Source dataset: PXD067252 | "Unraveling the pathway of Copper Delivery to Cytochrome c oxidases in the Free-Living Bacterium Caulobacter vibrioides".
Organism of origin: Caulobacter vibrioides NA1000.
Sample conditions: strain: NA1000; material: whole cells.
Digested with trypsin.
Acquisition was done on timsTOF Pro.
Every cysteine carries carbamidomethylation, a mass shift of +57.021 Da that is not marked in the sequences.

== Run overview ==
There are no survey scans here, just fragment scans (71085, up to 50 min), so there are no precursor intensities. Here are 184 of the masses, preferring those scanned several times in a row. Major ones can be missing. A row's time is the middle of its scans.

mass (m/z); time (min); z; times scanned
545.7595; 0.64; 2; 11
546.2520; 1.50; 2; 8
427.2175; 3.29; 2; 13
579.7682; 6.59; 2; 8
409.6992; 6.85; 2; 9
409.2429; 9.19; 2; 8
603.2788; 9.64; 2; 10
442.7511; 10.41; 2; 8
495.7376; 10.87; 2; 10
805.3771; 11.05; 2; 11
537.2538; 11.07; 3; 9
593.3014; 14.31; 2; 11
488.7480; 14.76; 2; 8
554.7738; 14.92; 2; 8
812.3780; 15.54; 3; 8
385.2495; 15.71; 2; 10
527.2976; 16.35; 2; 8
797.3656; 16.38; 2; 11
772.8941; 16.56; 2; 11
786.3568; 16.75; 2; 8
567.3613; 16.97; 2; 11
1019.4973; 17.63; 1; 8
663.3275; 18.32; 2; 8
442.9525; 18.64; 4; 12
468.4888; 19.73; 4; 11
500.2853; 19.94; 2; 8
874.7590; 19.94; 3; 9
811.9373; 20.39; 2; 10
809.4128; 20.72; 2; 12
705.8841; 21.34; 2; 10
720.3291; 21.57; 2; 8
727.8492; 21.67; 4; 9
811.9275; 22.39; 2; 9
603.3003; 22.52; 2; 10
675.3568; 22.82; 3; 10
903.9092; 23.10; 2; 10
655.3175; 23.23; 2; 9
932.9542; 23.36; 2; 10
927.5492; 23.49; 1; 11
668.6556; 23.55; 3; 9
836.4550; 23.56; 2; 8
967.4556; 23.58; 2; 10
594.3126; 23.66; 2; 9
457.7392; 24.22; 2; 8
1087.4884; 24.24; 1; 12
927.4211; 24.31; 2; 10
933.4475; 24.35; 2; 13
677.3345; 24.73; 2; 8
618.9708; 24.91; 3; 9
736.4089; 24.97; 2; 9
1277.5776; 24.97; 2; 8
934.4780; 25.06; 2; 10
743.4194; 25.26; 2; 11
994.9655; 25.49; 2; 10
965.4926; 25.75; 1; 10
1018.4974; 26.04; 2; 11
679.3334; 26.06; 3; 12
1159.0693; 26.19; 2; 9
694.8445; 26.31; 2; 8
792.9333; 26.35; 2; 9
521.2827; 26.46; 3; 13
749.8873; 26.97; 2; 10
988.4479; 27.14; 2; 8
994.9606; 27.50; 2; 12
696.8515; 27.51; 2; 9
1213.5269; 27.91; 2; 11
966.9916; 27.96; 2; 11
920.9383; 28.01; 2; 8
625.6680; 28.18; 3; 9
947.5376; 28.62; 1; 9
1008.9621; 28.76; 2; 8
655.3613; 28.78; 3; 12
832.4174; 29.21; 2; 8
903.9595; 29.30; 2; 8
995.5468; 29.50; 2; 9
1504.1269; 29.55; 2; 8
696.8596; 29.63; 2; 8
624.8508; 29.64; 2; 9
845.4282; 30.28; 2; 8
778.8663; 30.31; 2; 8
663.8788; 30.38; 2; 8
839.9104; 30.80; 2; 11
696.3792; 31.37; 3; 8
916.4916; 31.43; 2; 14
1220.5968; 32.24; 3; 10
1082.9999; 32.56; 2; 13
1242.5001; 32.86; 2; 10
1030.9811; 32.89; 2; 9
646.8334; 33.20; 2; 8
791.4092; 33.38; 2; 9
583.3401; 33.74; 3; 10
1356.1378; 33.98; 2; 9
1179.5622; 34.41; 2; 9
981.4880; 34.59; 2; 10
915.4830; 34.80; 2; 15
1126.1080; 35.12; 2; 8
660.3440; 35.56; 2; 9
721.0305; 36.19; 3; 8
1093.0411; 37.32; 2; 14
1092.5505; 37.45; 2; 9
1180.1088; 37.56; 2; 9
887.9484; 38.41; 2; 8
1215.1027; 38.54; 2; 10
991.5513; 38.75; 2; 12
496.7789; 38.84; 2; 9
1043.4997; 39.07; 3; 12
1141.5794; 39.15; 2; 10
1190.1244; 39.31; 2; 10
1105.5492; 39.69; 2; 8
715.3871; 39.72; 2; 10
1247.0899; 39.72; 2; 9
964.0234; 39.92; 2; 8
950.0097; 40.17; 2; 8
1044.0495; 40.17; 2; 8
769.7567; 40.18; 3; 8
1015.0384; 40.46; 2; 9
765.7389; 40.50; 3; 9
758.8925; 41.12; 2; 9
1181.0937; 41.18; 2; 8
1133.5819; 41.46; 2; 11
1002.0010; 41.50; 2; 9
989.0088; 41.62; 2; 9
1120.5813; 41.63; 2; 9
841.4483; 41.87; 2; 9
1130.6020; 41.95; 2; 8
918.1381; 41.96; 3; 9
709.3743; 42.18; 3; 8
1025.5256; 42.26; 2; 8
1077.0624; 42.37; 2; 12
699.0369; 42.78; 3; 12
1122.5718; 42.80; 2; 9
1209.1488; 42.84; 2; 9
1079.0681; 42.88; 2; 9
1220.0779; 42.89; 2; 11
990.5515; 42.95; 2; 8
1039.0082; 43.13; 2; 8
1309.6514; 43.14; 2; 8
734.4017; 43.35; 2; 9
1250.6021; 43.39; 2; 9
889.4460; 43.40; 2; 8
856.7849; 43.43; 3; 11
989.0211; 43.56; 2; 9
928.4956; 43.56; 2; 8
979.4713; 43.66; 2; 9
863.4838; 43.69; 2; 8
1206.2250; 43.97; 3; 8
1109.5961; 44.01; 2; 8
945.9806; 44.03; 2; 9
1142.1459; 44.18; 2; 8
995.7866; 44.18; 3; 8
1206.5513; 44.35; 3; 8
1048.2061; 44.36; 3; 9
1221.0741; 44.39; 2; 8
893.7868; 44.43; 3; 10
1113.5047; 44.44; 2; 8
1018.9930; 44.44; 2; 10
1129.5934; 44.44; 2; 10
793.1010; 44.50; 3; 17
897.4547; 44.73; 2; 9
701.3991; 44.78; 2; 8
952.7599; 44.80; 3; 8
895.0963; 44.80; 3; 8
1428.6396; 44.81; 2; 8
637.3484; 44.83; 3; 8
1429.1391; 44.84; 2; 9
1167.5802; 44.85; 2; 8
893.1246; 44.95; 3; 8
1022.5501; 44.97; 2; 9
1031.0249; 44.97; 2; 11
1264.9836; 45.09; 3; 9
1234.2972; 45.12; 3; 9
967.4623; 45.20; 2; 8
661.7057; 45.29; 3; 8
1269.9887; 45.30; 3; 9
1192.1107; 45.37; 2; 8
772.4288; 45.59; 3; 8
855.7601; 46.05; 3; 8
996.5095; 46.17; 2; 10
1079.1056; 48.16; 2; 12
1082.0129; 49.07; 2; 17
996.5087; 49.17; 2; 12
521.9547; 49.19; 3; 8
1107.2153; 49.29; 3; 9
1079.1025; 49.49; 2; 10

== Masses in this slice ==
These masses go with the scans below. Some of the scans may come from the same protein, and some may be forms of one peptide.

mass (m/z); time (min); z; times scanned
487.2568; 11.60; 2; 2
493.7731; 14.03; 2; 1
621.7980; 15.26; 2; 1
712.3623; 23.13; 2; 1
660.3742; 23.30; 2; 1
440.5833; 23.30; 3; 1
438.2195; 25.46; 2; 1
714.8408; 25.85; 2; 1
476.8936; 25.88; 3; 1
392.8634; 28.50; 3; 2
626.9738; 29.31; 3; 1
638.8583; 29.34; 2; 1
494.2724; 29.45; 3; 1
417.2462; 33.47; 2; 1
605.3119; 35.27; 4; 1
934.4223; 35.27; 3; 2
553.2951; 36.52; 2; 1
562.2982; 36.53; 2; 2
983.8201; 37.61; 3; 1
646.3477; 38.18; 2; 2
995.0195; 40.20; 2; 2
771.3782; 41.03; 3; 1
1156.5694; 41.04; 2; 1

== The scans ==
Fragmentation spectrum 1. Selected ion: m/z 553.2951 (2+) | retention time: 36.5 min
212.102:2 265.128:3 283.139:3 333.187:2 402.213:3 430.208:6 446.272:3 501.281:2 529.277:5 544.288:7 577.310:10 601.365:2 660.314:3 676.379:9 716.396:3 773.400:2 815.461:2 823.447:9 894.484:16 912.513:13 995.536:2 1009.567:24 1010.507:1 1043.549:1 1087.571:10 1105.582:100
Sequence: QT(-h2o)AFVMLTGR, 0.75
Ions assigned:
212.102	b2
265.128	b3-H2O
283.139	b3
333.187	y3
402.213	a4
430.208	b4
446.272	y4
501.281	a5
529.277	b5
544.288	precursor-H2O++
577.310	y5
660.314	b6
676.379	y6
773.400	b7
823.447	y7
894.484	y8
1105.582	precursor

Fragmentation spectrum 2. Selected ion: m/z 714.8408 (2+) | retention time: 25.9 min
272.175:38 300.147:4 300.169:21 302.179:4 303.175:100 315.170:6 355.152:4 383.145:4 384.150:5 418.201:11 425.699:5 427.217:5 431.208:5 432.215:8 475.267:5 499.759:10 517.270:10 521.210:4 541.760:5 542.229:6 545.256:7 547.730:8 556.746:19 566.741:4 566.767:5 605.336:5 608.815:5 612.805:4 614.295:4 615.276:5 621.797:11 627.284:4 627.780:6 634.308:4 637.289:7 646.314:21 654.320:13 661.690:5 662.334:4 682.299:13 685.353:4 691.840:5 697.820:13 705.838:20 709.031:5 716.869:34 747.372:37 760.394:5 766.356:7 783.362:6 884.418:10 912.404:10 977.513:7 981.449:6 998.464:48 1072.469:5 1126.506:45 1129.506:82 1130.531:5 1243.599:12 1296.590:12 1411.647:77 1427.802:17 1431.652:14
Sequence: WLMNHTEVDQR, 0.99
Ions assigned:
272.175	a2
300.169	b2
303.175	y2
418.201	y3
431.208	b3
517.270	y4
545.256	b4
556.746	y9-NH3++
621.797	y10++
627.780	b10++
646.314	y5
654.320	a5
682.299	b5
705.838	precursor-H2O++
747.372	y6
783.362	b6
884.418	y7
912.404	b7
981.449	y8-NH3
998.464	y8
1126.506	b9
1129.506	y9

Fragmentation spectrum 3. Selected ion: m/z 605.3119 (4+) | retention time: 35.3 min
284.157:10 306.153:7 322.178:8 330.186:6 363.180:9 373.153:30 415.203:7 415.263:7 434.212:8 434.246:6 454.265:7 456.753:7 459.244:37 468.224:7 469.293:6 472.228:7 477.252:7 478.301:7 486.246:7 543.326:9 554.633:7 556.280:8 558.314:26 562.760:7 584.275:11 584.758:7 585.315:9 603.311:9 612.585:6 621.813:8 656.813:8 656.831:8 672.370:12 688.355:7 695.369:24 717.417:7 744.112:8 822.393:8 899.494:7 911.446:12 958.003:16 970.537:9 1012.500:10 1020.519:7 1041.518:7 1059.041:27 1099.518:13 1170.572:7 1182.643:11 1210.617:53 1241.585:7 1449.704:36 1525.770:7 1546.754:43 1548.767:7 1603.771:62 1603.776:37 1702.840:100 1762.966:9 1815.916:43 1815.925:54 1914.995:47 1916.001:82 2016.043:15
Sequence: LGMTTVLVGPHAAASTSEHVHFR, 0.99
Ions assigned:
306.153	internal PHA
363.180	internal GPHA
459.244	y3
486.246	b5-H2O
558.314	y4
585.315	b6-H2O
603.311	b6
656.831	y12++
695.369	y5
911.446	y7
958.003	y18++
1012.500	y8
1059.041	y20++
1099.518	y9
1170.572	y10
1241.585	y11
1449.704	y13
1546.754	y14
1603.771	y15
1702.840	y16
1815.925	y17
1914.995	y18
1916.001	y18 13C
2016.043	y19

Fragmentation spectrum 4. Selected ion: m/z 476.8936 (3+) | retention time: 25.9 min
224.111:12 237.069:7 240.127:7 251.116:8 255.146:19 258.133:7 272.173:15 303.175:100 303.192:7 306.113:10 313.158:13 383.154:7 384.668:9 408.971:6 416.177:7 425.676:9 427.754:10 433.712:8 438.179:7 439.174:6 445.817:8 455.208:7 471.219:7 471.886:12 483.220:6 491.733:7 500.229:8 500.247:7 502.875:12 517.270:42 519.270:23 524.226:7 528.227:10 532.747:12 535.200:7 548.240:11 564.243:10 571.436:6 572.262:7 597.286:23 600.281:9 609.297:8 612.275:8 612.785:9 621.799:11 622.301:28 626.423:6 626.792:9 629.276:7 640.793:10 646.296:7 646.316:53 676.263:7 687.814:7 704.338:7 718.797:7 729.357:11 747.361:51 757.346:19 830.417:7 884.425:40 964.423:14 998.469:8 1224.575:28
Same neutral mass as scan 2, in a different charge state and at about the same time. Shared peaks include that scan's y2, y4, y5, y6, y7, y8 and y10++.
Sequence: WLMNHTEVDQR, 0.99
Ions assigned:
272.173	a2
303.175	y2
433.712	y7-H2O++
471.219	precursor-NH3+++
500.247	y4-NH3
517.270	y4
528.227	b4-NH3
612.785	y10-H2O++
621.799	y10++
646.316	y5
729.357	y6-H2O
747.361	y6
884.425	y7
998.469	y8
1224.575	y10-H2O

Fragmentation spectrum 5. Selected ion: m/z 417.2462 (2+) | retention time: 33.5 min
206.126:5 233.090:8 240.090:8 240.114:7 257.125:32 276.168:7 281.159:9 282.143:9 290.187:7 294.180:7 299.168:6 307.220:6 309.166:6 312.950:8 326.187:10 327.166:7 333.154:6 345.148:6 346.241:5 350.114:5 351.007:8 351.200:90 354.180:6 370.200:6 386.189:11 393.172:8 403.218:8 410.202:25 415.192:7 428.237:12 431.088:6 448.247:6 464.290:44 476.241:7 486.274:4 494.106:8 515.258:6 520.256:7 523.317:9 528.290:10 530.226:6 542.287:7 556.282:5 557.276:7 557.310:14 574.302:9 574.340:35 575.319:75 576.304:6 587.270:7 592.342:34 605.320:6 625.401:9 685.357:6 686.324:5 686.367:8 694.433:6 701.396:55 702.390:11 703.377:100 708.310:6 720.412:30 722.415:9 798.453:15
Sequence: LQQIGFK, 0.99
Ions assigned:
257.125	internal QQ
276.168	y2-H2O
294.180	y2
299.168	internal QIG
351.200	y3
370.200	b3
464.290	y4
575.319	y5-NH3
592.342	y5
703.377	y6-NH3
720.412	y6

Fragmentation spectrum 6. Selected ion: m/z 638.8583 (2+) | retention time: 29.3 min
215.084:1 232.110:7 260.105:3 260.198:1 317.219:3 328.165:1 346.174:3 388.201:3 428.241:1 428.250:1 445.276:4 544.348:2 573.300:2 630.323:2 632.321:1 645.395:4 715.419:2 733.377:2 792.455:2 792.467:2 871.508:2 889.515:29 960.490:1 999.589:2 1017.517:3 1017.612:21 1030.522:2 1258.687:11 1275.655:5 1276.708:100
Sequence: CVKPFTVQGLK, 0.99
Ions assigned:
232.110	a2
260.105	b2
260.198	y2
317.219	y3
328.165	internal PFT-H2O
346.174	internal PFT
388.201	b3
428.250	y4-NH3
445.276	y4
544.348	y5
573.300	internal PFTVQ
630.323	internal PFTVQG
632.321	b5
645.395	y6
733.377	b6
792.467	y7
871.508	y8-H2O
889.515	y8
960.490	b8
999.589	y9-H2O
1017.517	b9
1017.612	y9
1276.708	precursor

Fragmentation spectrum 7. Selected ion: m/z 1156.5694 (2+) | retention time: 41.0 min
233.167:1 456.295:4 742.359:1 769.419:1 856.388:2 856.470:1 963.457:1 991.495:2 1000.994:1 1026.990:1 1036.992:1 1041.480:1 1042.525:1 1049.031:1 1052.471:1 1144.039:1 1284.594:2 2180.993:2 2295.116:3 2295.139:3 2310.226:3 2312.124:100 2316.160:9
Sequence: FLDEVHDVSLDCLTPDPALR, 0.60
Ions assigned:
233.167	a2
456.295	y4
769.419	y7
856.388	b7
1042.525	y9
2312.124	precursor

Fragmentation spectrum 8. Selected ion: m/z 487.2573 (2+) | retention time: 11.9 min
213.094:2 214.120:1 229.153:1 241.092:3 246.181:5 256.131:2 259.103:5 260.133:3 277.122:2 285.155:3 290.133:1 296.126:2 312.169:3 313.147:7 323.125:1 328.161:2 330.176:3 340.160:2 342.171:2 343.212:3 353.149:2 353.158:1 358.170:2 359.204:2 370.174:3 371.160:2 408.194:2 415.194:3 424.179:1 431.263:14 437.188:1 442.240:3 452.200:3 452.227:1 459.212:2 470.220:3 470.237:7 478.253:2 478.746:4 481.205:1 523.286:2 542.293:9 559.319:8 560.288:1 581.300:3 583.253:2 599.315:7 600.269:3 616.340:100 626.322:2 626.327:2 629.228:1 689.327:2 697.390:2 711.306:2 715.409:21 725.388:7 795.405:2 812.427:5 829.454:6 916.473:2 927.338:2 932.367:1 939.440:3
Sequence: GSNVGQGQVK, 0.99
Ions assigned:
214.120	internal NV
229.153	y2-NH3
241.092	b3-H2O
246.181	y2
259.103	b3
285.155	internal VGQ
330.176	a4
340.160	b4-H2O
358.170	b4
415.194	b5
431.263	y4
478.253	precursor-H2O++
478.746	precursor-NH3++
542.293	y5-NH3
559.319	y5
583.253	b7-NH3
599.315	y6-NH3
600.269	b7
616.340	y6
711.306	b8-NH3
715.409	y7
812.427	y8-NH3
829.454	y8
916.473	y9

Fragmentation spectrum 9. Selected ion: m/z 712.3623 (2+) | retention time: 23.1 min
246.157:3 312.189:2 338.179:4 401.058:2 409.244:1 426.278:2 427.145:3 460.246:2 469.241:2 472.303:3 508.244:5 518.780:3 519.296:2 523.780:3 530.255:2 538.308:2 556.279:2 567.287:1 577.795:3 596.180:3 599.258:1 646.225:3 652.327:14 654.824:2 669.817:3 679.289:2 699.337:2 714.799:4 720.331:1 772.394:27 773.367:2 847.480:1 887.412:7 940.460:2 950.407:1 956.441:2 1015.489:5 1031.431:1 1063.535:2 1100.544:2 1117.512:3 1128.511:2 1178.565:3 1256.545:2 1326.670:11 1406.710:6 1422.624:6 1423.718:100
Sequence: PPLTQDPQSVDAR, 0.99
Ions assigned:
246.157	y2
312.189	internal PLT
338.179	y6++
409.244	b4
460.246	y4
508.244	y9++
519.296	b5-H2O
530.255	y5-NH3
652.327	b6
654.824	y12-H2O++
772.394	y7
887.412	y8
1015.489	y9
1063.535	b10
1178.565	b11
1326.670	y12
1423.718	precursor

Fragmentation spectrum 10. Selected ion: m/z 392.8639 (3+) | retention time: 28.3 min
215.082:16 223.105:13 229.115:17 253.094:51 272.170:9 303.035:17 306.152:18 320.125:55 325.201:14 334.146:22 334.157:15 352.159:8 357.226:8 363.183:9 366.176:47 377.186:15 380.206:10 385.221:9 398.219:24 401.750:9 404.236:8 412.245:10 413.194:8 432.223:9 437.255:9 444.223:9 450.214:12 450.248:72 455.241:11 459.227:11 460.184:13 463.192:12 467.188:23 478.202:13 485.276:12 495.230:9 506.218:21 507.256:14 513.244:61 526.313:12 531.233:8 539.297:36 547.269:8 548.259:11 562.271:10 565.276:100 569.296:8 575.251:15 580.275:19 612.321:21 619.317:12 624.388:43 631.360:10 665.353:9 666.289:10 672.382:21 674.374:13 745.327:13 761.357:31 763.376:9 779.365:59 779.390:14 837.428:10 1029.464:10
Sequence: FIHDVDGFAR, 0.90
Ions assigned:
320.125	internal DGF
366.176	internal IHD
380.206	b3-H2O
398.219	b3
450.248	y4
467.188	internal HDVD
495.230	b4-H2O
513.244	b4
547.269	y5-H2O
565.276	y5
612.321	b5
761.357	y7-H2O
779.365	y7

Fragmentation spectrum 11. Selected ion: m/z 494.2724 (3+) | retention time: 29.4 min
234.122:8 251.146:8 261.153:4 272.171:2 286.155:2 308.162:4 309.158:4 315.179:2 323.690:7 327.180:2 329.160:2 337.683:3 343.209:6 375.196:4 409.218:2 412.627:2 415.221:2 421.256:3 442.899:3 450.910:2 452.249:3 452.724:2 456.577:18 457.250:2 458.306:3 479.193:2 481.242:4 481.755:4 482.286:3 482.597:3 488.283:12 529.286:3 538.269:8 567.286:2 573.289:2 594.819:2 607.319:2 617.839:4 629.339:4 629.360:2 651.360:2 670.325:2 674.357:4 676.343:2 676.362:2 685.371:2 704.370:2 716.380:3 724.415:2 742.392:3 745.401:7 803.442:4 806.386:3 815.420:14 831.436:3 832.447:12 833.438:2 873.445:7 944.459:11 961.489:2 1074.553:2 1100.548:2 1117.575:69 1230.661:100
Sequence: IHLGVEGEFRPAR, 0.99
Ions assigned:
251.146	b2
315.179	y5-NH3++
323.690	y5++
343.209	y3
409.218	b8-H2O++
421.256	b4
456.577	y12+++
481.242	y8++
482.286	y4-NH3
607.319	y11-NH3++
629.360	y5-NH3
815.420	y7-NH3
832.447	y7
944.459	y8-NH3
961.489	y8
1100.548	y10-NH3
1117.575	y10
1230.661	y11

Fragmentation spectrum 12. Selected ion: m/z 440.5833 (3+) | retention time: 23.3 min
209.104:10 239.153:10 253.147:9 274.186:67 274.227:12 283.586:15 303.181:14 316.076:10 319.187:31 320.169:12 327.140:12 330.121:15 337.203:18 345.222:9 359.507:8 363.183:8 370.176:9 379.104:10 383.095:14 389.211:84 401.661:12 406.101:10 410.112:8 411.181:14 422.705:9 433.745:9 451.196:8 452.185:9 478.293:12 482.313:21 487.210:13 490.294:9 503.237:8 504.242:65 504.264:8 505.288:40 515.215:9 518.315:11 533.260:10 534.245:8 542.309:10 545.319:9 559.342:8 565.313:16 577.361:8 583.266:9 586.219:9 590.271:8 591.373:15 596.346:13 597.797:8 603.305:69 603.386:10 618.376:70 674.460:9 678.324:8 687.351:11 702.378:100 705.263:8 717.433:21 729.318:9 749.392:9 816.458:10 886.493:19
Sequence: KAHPALVVDDVR, 0.99
Ions assigned:
209.104	internal AH
253.147	b5++
274.186	y2
319.187	b3-H2O
320.169	b3-NH3
337.203	b3
389.211	y3
487.210	y4-NH3
504.242	y4
505.288	b5
603.305	y5
618.376	b6
702.378	y6
717.433	b7
886.493	y8

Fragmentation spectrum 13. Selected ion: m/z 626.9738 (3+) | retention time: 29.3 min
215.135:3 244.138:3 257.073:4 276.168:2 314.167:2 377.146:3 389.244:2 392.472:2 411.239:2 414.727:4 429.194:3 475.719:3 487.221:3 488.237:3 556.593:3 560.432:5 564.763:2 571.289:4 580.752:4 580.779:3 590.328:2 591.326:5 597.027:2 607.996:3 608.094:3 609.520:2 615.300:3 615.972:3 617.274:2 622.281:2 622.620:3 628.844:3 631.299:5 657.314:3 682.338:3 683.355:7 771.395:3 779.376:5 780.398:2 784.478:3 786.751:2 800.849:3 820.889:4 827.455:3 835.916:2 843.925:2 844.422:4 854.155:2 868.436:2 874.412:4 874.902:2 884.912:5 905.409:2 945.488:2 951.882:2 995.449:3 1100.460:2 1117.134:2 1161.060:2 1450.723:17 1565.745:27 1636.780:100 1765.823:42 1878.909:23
Sequence: IEADSGRPWGGYGSSIAR, 0.90
Ions assigned:
215.135	a2
314.167	b3
429.194	b4
590.328	y6
682.338	y13++
874.412	y17-H2O++
874.902	y17-NH3++
995.449	b9-NH3
1450.723	y14
1565.745	y15
1636.780	y16
1765.823	y17
1878.909	precursor

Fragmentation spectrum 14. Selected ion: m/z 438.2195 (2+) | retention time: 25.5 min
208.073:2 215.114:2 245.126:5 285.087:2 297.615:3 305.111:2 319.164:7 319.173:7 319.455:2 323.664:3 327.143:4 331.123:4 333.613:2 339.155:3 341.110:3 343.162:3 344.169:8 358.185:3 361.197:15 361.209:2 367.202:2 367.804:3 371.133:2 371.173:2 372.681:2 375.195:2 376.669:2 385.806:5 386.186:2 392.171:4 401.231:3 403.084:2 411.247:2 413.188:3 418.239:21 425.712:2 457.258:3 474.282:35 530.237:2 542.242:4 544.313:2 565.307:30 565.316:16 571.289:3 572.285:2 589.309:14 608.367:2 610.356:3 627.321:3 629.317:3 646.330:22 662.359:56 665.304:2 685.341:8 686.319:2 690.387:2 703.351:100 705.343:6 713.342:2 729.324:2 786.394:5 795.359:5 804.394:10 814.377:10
Sequence: ATGGDLWR, 0.99
Ions assigned:
331.123	internal TGGD
343.162	internal GGDL
344.169	y2-NH3
361.197	y2
457.258	y3-NH3
474.282	y3
572.285	y4-NH3
589.309	y4
646.330	y5
685.341	y6-H2O
686.319	y6-NH3
703.351	y6
786.394	y7-H2O
804.394	y7

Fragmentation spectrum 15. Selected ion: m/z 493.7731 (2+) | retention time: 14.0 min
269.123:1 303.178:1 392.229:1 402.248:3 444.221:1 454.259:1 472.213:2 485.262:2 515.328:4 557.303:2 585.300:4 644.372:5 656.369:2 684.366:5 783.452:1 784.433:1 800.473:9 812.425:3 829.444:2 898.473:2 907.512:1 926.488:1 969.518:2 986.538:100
Sequence: ADRELVQR, 0.99
Ions assigned:
303.178	y2
392.229	y6-NH3++
402.248	y3
444.221	a4
472.213	b4
485.262	precursor-NH3++
515.328	y4
557.303	a5
585.300	b5
644.372	y5
656.369	a6
684.366	b6
783.452	y6-NH3
784.433	a7
800.473	y6
812.425	b7
898.473	y7-NH3
986.538	precursor

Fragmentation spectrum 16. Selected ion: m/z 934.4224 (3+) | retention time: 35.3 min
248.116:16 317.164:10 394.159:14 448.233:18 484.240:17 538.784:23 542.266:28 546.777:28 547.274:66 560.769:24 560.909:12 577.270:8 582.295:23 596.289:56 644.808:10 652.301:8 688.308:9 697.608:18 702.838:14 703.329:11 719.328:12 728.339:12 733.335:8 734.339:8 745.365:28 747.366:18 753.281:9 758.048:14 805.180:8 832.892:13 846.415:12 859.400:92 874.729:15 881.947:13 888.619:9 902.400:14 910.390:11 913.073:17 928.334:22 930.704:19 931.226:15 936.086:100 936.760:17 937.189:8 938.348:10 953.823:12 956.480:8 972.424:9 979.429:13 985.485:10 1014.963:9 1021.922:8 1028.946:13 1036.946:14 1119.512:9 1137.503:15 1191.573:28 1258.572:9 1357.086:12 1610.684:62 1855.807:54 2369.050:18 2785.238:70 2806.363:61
Sequence: VGEFHYLHHAPDGGFYDNPAEMAAR, 0.99
Ions assigned:
448.233	y4
560.769	b9++
577.270	y5
596.289	b10++
644.808	b11++
728.339	y7-NH3
733.335	b6
745.365	y7
832.892	b15++
846.415	b7
859.400	y8
1028.946	b18++
1137.503	y10
1191.573	b10
1258.572	y22++
1610.684	y15
2369.050	y21

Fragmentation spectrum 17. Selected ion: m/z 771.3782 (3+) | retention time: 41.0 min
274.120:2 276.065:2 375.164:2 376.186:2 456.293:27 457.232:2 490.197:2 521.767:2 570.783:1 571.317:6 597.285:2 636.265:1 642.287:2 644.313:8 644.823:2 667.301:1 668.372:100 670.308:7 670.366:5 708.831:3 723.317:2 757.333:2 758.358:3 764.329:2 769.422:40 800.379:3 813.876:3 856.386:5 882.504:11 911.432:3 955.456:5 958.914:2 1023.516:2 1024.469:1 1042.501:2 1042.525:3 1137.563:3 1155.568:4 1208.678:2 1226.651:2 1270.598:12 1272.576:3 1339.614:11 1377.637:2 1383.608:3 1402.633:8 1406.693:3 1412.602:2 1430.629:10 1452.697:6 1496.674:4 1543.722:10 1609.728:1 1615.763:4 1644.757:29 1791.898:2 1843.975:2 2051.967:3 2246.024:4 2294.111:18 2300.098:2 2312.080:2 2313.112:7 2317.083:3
Sequence: FLDEVHDVSLDCLTPDPALR, 0.99
Ions assigned:
274.120	internal CL
276.065	internal DC
376.186	b3
456.293	y4
457.232	internal LDEV
490.197	internal DCLT
521.767	y9++
571.317	y5
668.372	y6
769.422	y7
813.876	b14-H2O++
856.386	b7
882.504	y8
955.456	b8
1024.469	b9-H2O
1042.525	y9
1137.563	b10-H2O
1155.568	b10
1270.598	b11
1402.633	a12
1412.602	b12-H2O
1430.629	b12
1543.722	b13
1644.757	b14
2051.967	y18

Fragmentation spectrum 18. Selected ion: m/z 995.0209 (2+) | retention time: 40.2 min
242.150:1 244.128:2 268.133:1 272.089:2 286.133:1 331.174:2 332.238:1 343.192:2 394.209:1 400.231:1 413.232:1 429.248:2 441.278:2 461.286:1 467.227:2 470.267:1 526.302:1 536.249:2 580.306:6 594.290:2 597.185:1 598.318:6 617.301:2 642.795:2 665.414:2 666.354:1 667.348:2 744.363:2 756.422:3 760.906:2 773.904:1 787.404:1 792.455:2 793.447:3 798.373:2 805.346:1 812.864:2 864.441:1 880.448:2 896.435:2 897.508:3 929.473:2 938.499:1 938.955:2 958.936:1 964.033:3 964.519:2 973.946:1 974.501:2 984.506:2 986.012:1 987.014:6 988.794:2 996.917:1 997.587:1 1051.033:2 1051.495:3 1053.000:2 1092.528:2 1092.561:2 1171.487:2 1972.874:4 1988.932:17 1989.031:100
Sequence: PQASTISVLVVDDQLTM(ox)R, 0.60
Ions assigned:
467.227	b5-H2O
580.306	b6-H2O
598.318	b6
667.348	b7-H2O
897.508	b9
929.473	y8-CH4SO
986.012	precursor-H2O++
1092.528	y9
1989.031	precursor

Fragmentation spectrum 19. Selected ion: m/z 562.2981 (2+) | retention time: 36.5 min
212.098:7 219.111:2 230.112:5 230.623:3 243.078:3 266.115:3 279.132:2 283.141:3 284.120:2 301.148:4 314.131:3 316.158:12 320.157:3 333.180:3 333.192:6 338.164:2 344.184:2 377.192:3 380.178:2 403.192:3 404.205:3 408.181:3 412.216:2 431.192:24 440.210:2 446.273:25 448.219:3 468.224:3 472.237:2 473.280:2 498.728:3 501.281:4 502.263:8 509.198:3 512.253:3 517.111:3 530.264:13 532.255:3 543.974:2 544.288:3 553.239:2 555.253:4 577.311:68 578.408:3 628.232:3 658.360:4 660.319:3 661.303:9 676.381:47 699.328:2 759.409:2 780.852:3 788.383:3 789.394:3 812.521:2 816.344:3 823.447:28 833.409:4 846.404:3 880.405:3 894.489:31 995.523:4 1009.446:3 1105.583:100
Sequence: QTAFVMLTGR, 0.99
Ions assigned:
219.111	internal AF
230.112	b2
283.141	b3-H2O
284.120	b3-NH3
301.148	b3
316.158	y3-NH3
320.157	internal TAF
333.192	y3
431.192	b4-NH3
446.273	y4
448.219	b4
530.264	b5-NH3
577.311	y5
658.360	y6-H2O
660.319	b6-H2O
661.303	b6-NH3
676.381	y6
823.447	y7
894.489	y8
995.523	y9

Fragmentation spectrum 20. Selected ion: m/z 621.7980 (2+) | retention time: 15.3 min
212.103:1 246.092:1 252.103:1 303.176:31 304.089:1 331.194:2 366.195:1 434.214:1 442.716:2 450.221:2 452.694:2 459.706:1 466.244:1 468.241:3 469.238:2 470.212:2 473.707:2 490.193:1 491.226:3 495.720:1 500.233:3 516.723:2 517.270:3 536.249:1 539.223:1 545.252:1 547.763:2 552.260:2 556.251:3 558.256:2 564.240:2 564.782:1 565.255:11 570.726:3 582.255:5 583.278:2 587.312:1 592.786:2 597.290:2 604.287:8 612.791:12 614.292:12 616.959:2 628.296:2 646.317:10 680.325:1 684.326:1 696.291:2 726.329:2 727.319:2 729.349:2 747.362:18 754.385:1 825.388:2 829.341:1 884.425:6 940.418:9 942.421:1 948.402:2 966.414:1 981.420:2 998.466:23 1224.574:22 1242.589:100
Against scan 4, this peptide measures about 186.08 Da lighter. The peaks in common include scan 4's y2, y4, y5, y6, y7 and y8.
Sequence: LMNHTEVDQR, 0.99
Ions assigned:
303.176	y2
442.716	y7++
491.226	y8-NH3++
517.270	y4
556.251	y9-H2O++
565.255	y9++
597.290	b5
612.791	precursor-H2O++
628.296	y5-H2O
646.317	y5
726.329	b6
729.349	y6-H2O
747.362	y6
825.388	b7
884.425	y7
940.418	b8
998.466	y8
1242.589	precursor

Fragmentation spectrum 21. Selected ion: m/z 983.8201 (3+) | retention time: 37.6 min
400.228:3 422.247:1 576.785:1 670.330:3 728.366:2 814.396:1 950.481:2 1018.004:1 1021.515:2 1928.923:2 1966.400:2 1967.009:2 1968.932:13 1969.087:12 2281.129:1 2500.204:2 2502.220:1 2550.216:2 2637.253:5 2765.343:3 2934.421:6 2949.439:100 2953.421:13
Sequence: ALQHGYFTEHGTTLAGLMANHGIEPQR, 0.90
Ions assigned:
400.228	y3
576.785	y10++
670.330	b6
814.396	b15++
950.481	y8
1021.515	y9
1928.923	b18
2500.204	y23
2550.216	b24
2637.253	y24
2765.343	y25
2949.439	precursor

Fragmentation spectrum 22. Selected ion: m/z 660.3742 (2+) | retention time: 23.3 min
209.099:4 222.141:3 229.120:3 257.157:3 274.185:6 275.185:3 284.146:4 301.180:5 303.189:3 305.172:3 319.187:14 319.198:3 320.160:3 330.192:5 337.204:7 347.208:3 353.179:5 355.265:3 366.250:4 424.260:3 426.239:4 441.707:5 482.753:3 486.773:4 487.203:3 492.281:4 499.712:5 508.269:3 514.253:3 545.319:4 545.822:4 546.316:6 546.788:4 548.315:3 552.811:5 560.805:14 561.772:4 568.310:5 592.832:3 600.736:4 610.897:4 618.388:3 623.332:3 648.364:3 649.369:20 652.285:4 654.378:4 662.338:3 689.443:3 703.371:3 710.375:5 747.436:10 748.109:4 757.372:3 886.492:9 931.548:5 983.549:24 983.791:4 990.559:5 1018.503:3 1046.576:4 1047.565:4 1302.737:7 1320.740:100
Same neutral mass as scan 12, in a different charge state and at about the same time. Recurring here: that scan's b3, y2 and y8.
Sequence: KAHPALVVDDVR, 0.90
Ions assigned:
257.157	y2-NH3
274.185	y2
301.180	b6-NH3++
319.187	b3-H2O
337.204	b3
492.281	y9++
560.805	y10++
886.492	y8
931.548	b9
983.549	y9
1046.576	b10

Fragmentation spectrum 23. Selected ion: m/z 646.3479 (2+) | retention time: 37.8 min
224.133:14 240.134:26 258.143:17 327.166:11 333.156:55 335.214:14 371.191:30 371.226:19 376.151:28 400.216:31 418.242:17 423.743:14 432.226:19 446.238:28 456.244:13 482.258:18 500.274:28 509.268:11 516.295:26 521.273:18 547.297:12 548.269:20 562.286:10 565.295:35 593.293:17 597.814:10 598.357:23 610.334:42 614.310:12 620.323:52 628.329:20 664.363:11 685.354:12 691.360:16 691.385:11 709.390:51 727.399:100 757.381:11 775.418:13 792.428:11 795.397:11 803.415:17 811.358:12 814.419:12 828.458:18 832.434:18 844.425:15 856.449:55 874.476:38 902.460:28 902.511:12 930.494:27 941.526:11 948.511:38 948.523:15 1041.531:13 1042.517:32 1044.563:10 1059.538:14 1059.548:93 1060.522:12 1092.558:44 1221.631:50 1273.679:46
Sequence: EKIEQVFGQLT, 0.99
Ions assigned:
240.134	b2-H2O
258.143	b2
333.156	internal FGQ
371.191	internal IEQ
371.226	b3
400.216	y4-H2O
432.226	internal QVFG
446.238	internal FGQL
482.258	b4-H2O
500.274	b4
521.273	b9-H2O++
547.297	y5-H2O
548.269	y5-NH3
565.295	y5
628.329	b5
664.363	y6
709.390	b6-H2O
727.399	b6
792.428	y7
856.449	b7-H2O
874.476	b7
1041.531	b9-H2O
1042.517	b9-NH3
1059.548	b9

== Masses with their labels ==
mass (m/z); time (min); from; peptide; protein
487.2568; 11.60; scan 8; GSNVGQGQVK; Curli production assembly/transport component csgg (A0A0H3CBG3)
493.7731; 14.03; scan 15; ADRELVQR; Chemotaxis receiver domain protein cheYII (A0A0H3C4P3)
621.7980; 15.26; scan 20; LMNHTEVDQR; N-formimino-L-glutamate deiminase (A0A0H3C6Y1)
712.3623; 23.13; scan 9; PPLTQDPQSVDAR; socA
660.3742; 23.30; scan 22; KAHPALVVDDVR; Glyoxalase family protein (A0A0H3CDT9)
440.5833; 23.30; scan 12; KAHPALVVDDVR; Glyoxalase family protein (A0A0H3CDT9)
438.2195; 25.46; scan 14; ATGGDLWR; N-formimino-L-glutamate deiminase (A0A0H3C6Y1)
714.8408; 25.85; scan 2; WLMNHTEVDQR; N-formimino-L-glutamate deiminase (A0A0H3C6Y1)
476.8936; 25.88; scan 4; WLMNHTEVDQR; N-formimino-L-glutamate deiminase (A0A0H3C6Y1)
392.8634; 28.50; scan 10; FIHDVDGFAR; N-formimino-L-glutamate deiminase (A0A0H3C6Y1)
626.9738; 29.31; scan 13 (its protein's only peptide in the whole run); IEADSGRPWGGYGSSIAR; TetR-family transcriptional regulator (A0A0H3C8I5) (rests on one peptide)
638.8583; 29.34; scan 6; CVKPFTVQGLK; Chemotaxis receiver domain protein cheYII (A0A0H3C4P3)
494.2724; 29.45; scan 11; IHLGVEGEFRPAR; Glyoxalase family protein (A0A0H3CDT9)
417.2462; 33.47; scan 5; LQQIGFK; Chemotaxis receiver domain protein cheYII (A0A0H3C4P3)
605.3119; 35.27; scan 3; LGMTTVLVGPHAAASTSEHVHFR; Pyrimidine 5'-nucleotidase family protein (A0A0H3C5K2)
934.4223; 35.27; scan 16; VGEFHYLHHAPDGGFYDNPAEMAAR; N-formimino-L-glutamate deiminase (A0A0H3C6Y1)
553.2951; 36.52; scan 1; QT(-h2o)AFVMLTGR (uncertain); Chemotaxis receiver domain protein cheYII (A0A0H3C4P3), if the peptide is right
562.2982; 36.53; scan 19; QTAFVMLTGR; Chemotaxis receiver domain protein cheYII (A0A0H3C4P3)
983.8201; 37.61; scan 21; ALQHGYFTEHGTTLAGLMANHGIEPQR; Pyrimidine 5'-nucleotidase family protein (A0A0H3C5K2)
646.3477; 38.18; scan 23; EKIEQVFGQLT; Chemotaxis receiver domain protein cheYII (A0A0H3C4P3)
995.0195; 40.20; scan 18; PQASTISVLVVDDQLTM(ox)R (uncertain); Chemotaxis receiver domain protein cheYII (A0A0H3C4P3), if the peptide is right
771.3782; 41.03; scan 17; FLDEVHDVSLDCLTPDPALR; Pyrimidine 5'-nucleotidase family protein (A0A0H3C5K2)
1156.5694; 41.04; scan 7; FLDEVHDVSLDCLTPDPALR (uncertain); Pyrimidine 5'-nucleotidase family protein (A0A0H3C5K2), if the peptide is right

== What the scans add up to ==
- Scans 2, 4, 10, 14, 16 and 20: 5 peptides of N-formimino-L-glutamate deiminase (CCNA_01012, A0A0H3C6Y1). These scans cover residues 124-148, 184-193, 262-272 and 363-370 of its 459 residues.
- Scans 3, 17 and 21: 3 peptides of Pyrimidine 5'-nucleotidase family protein (CCNA_00284, A0A0H3C5K2). These scans cover residues 51-97 and 181-203 of its 221 residues. Scan 7 may belong here too.
- Scans 5, 6, 15, 19 and 23: 5 peptides of Chemotaxis receiver domain protein cheYII (CCNA_00446, A0A0H3C4P3). These scans cover residues 26-32, 81-98 and 108-129 of its 129 residues. Scans 1 and 18 may belong here too.
- Scans 11, 12 and 22: 2 peptides of Glyoxalase family protein (CCNA_03057, A0A0H3CDT9). These scans cover residues 55-79 of its 121 residues.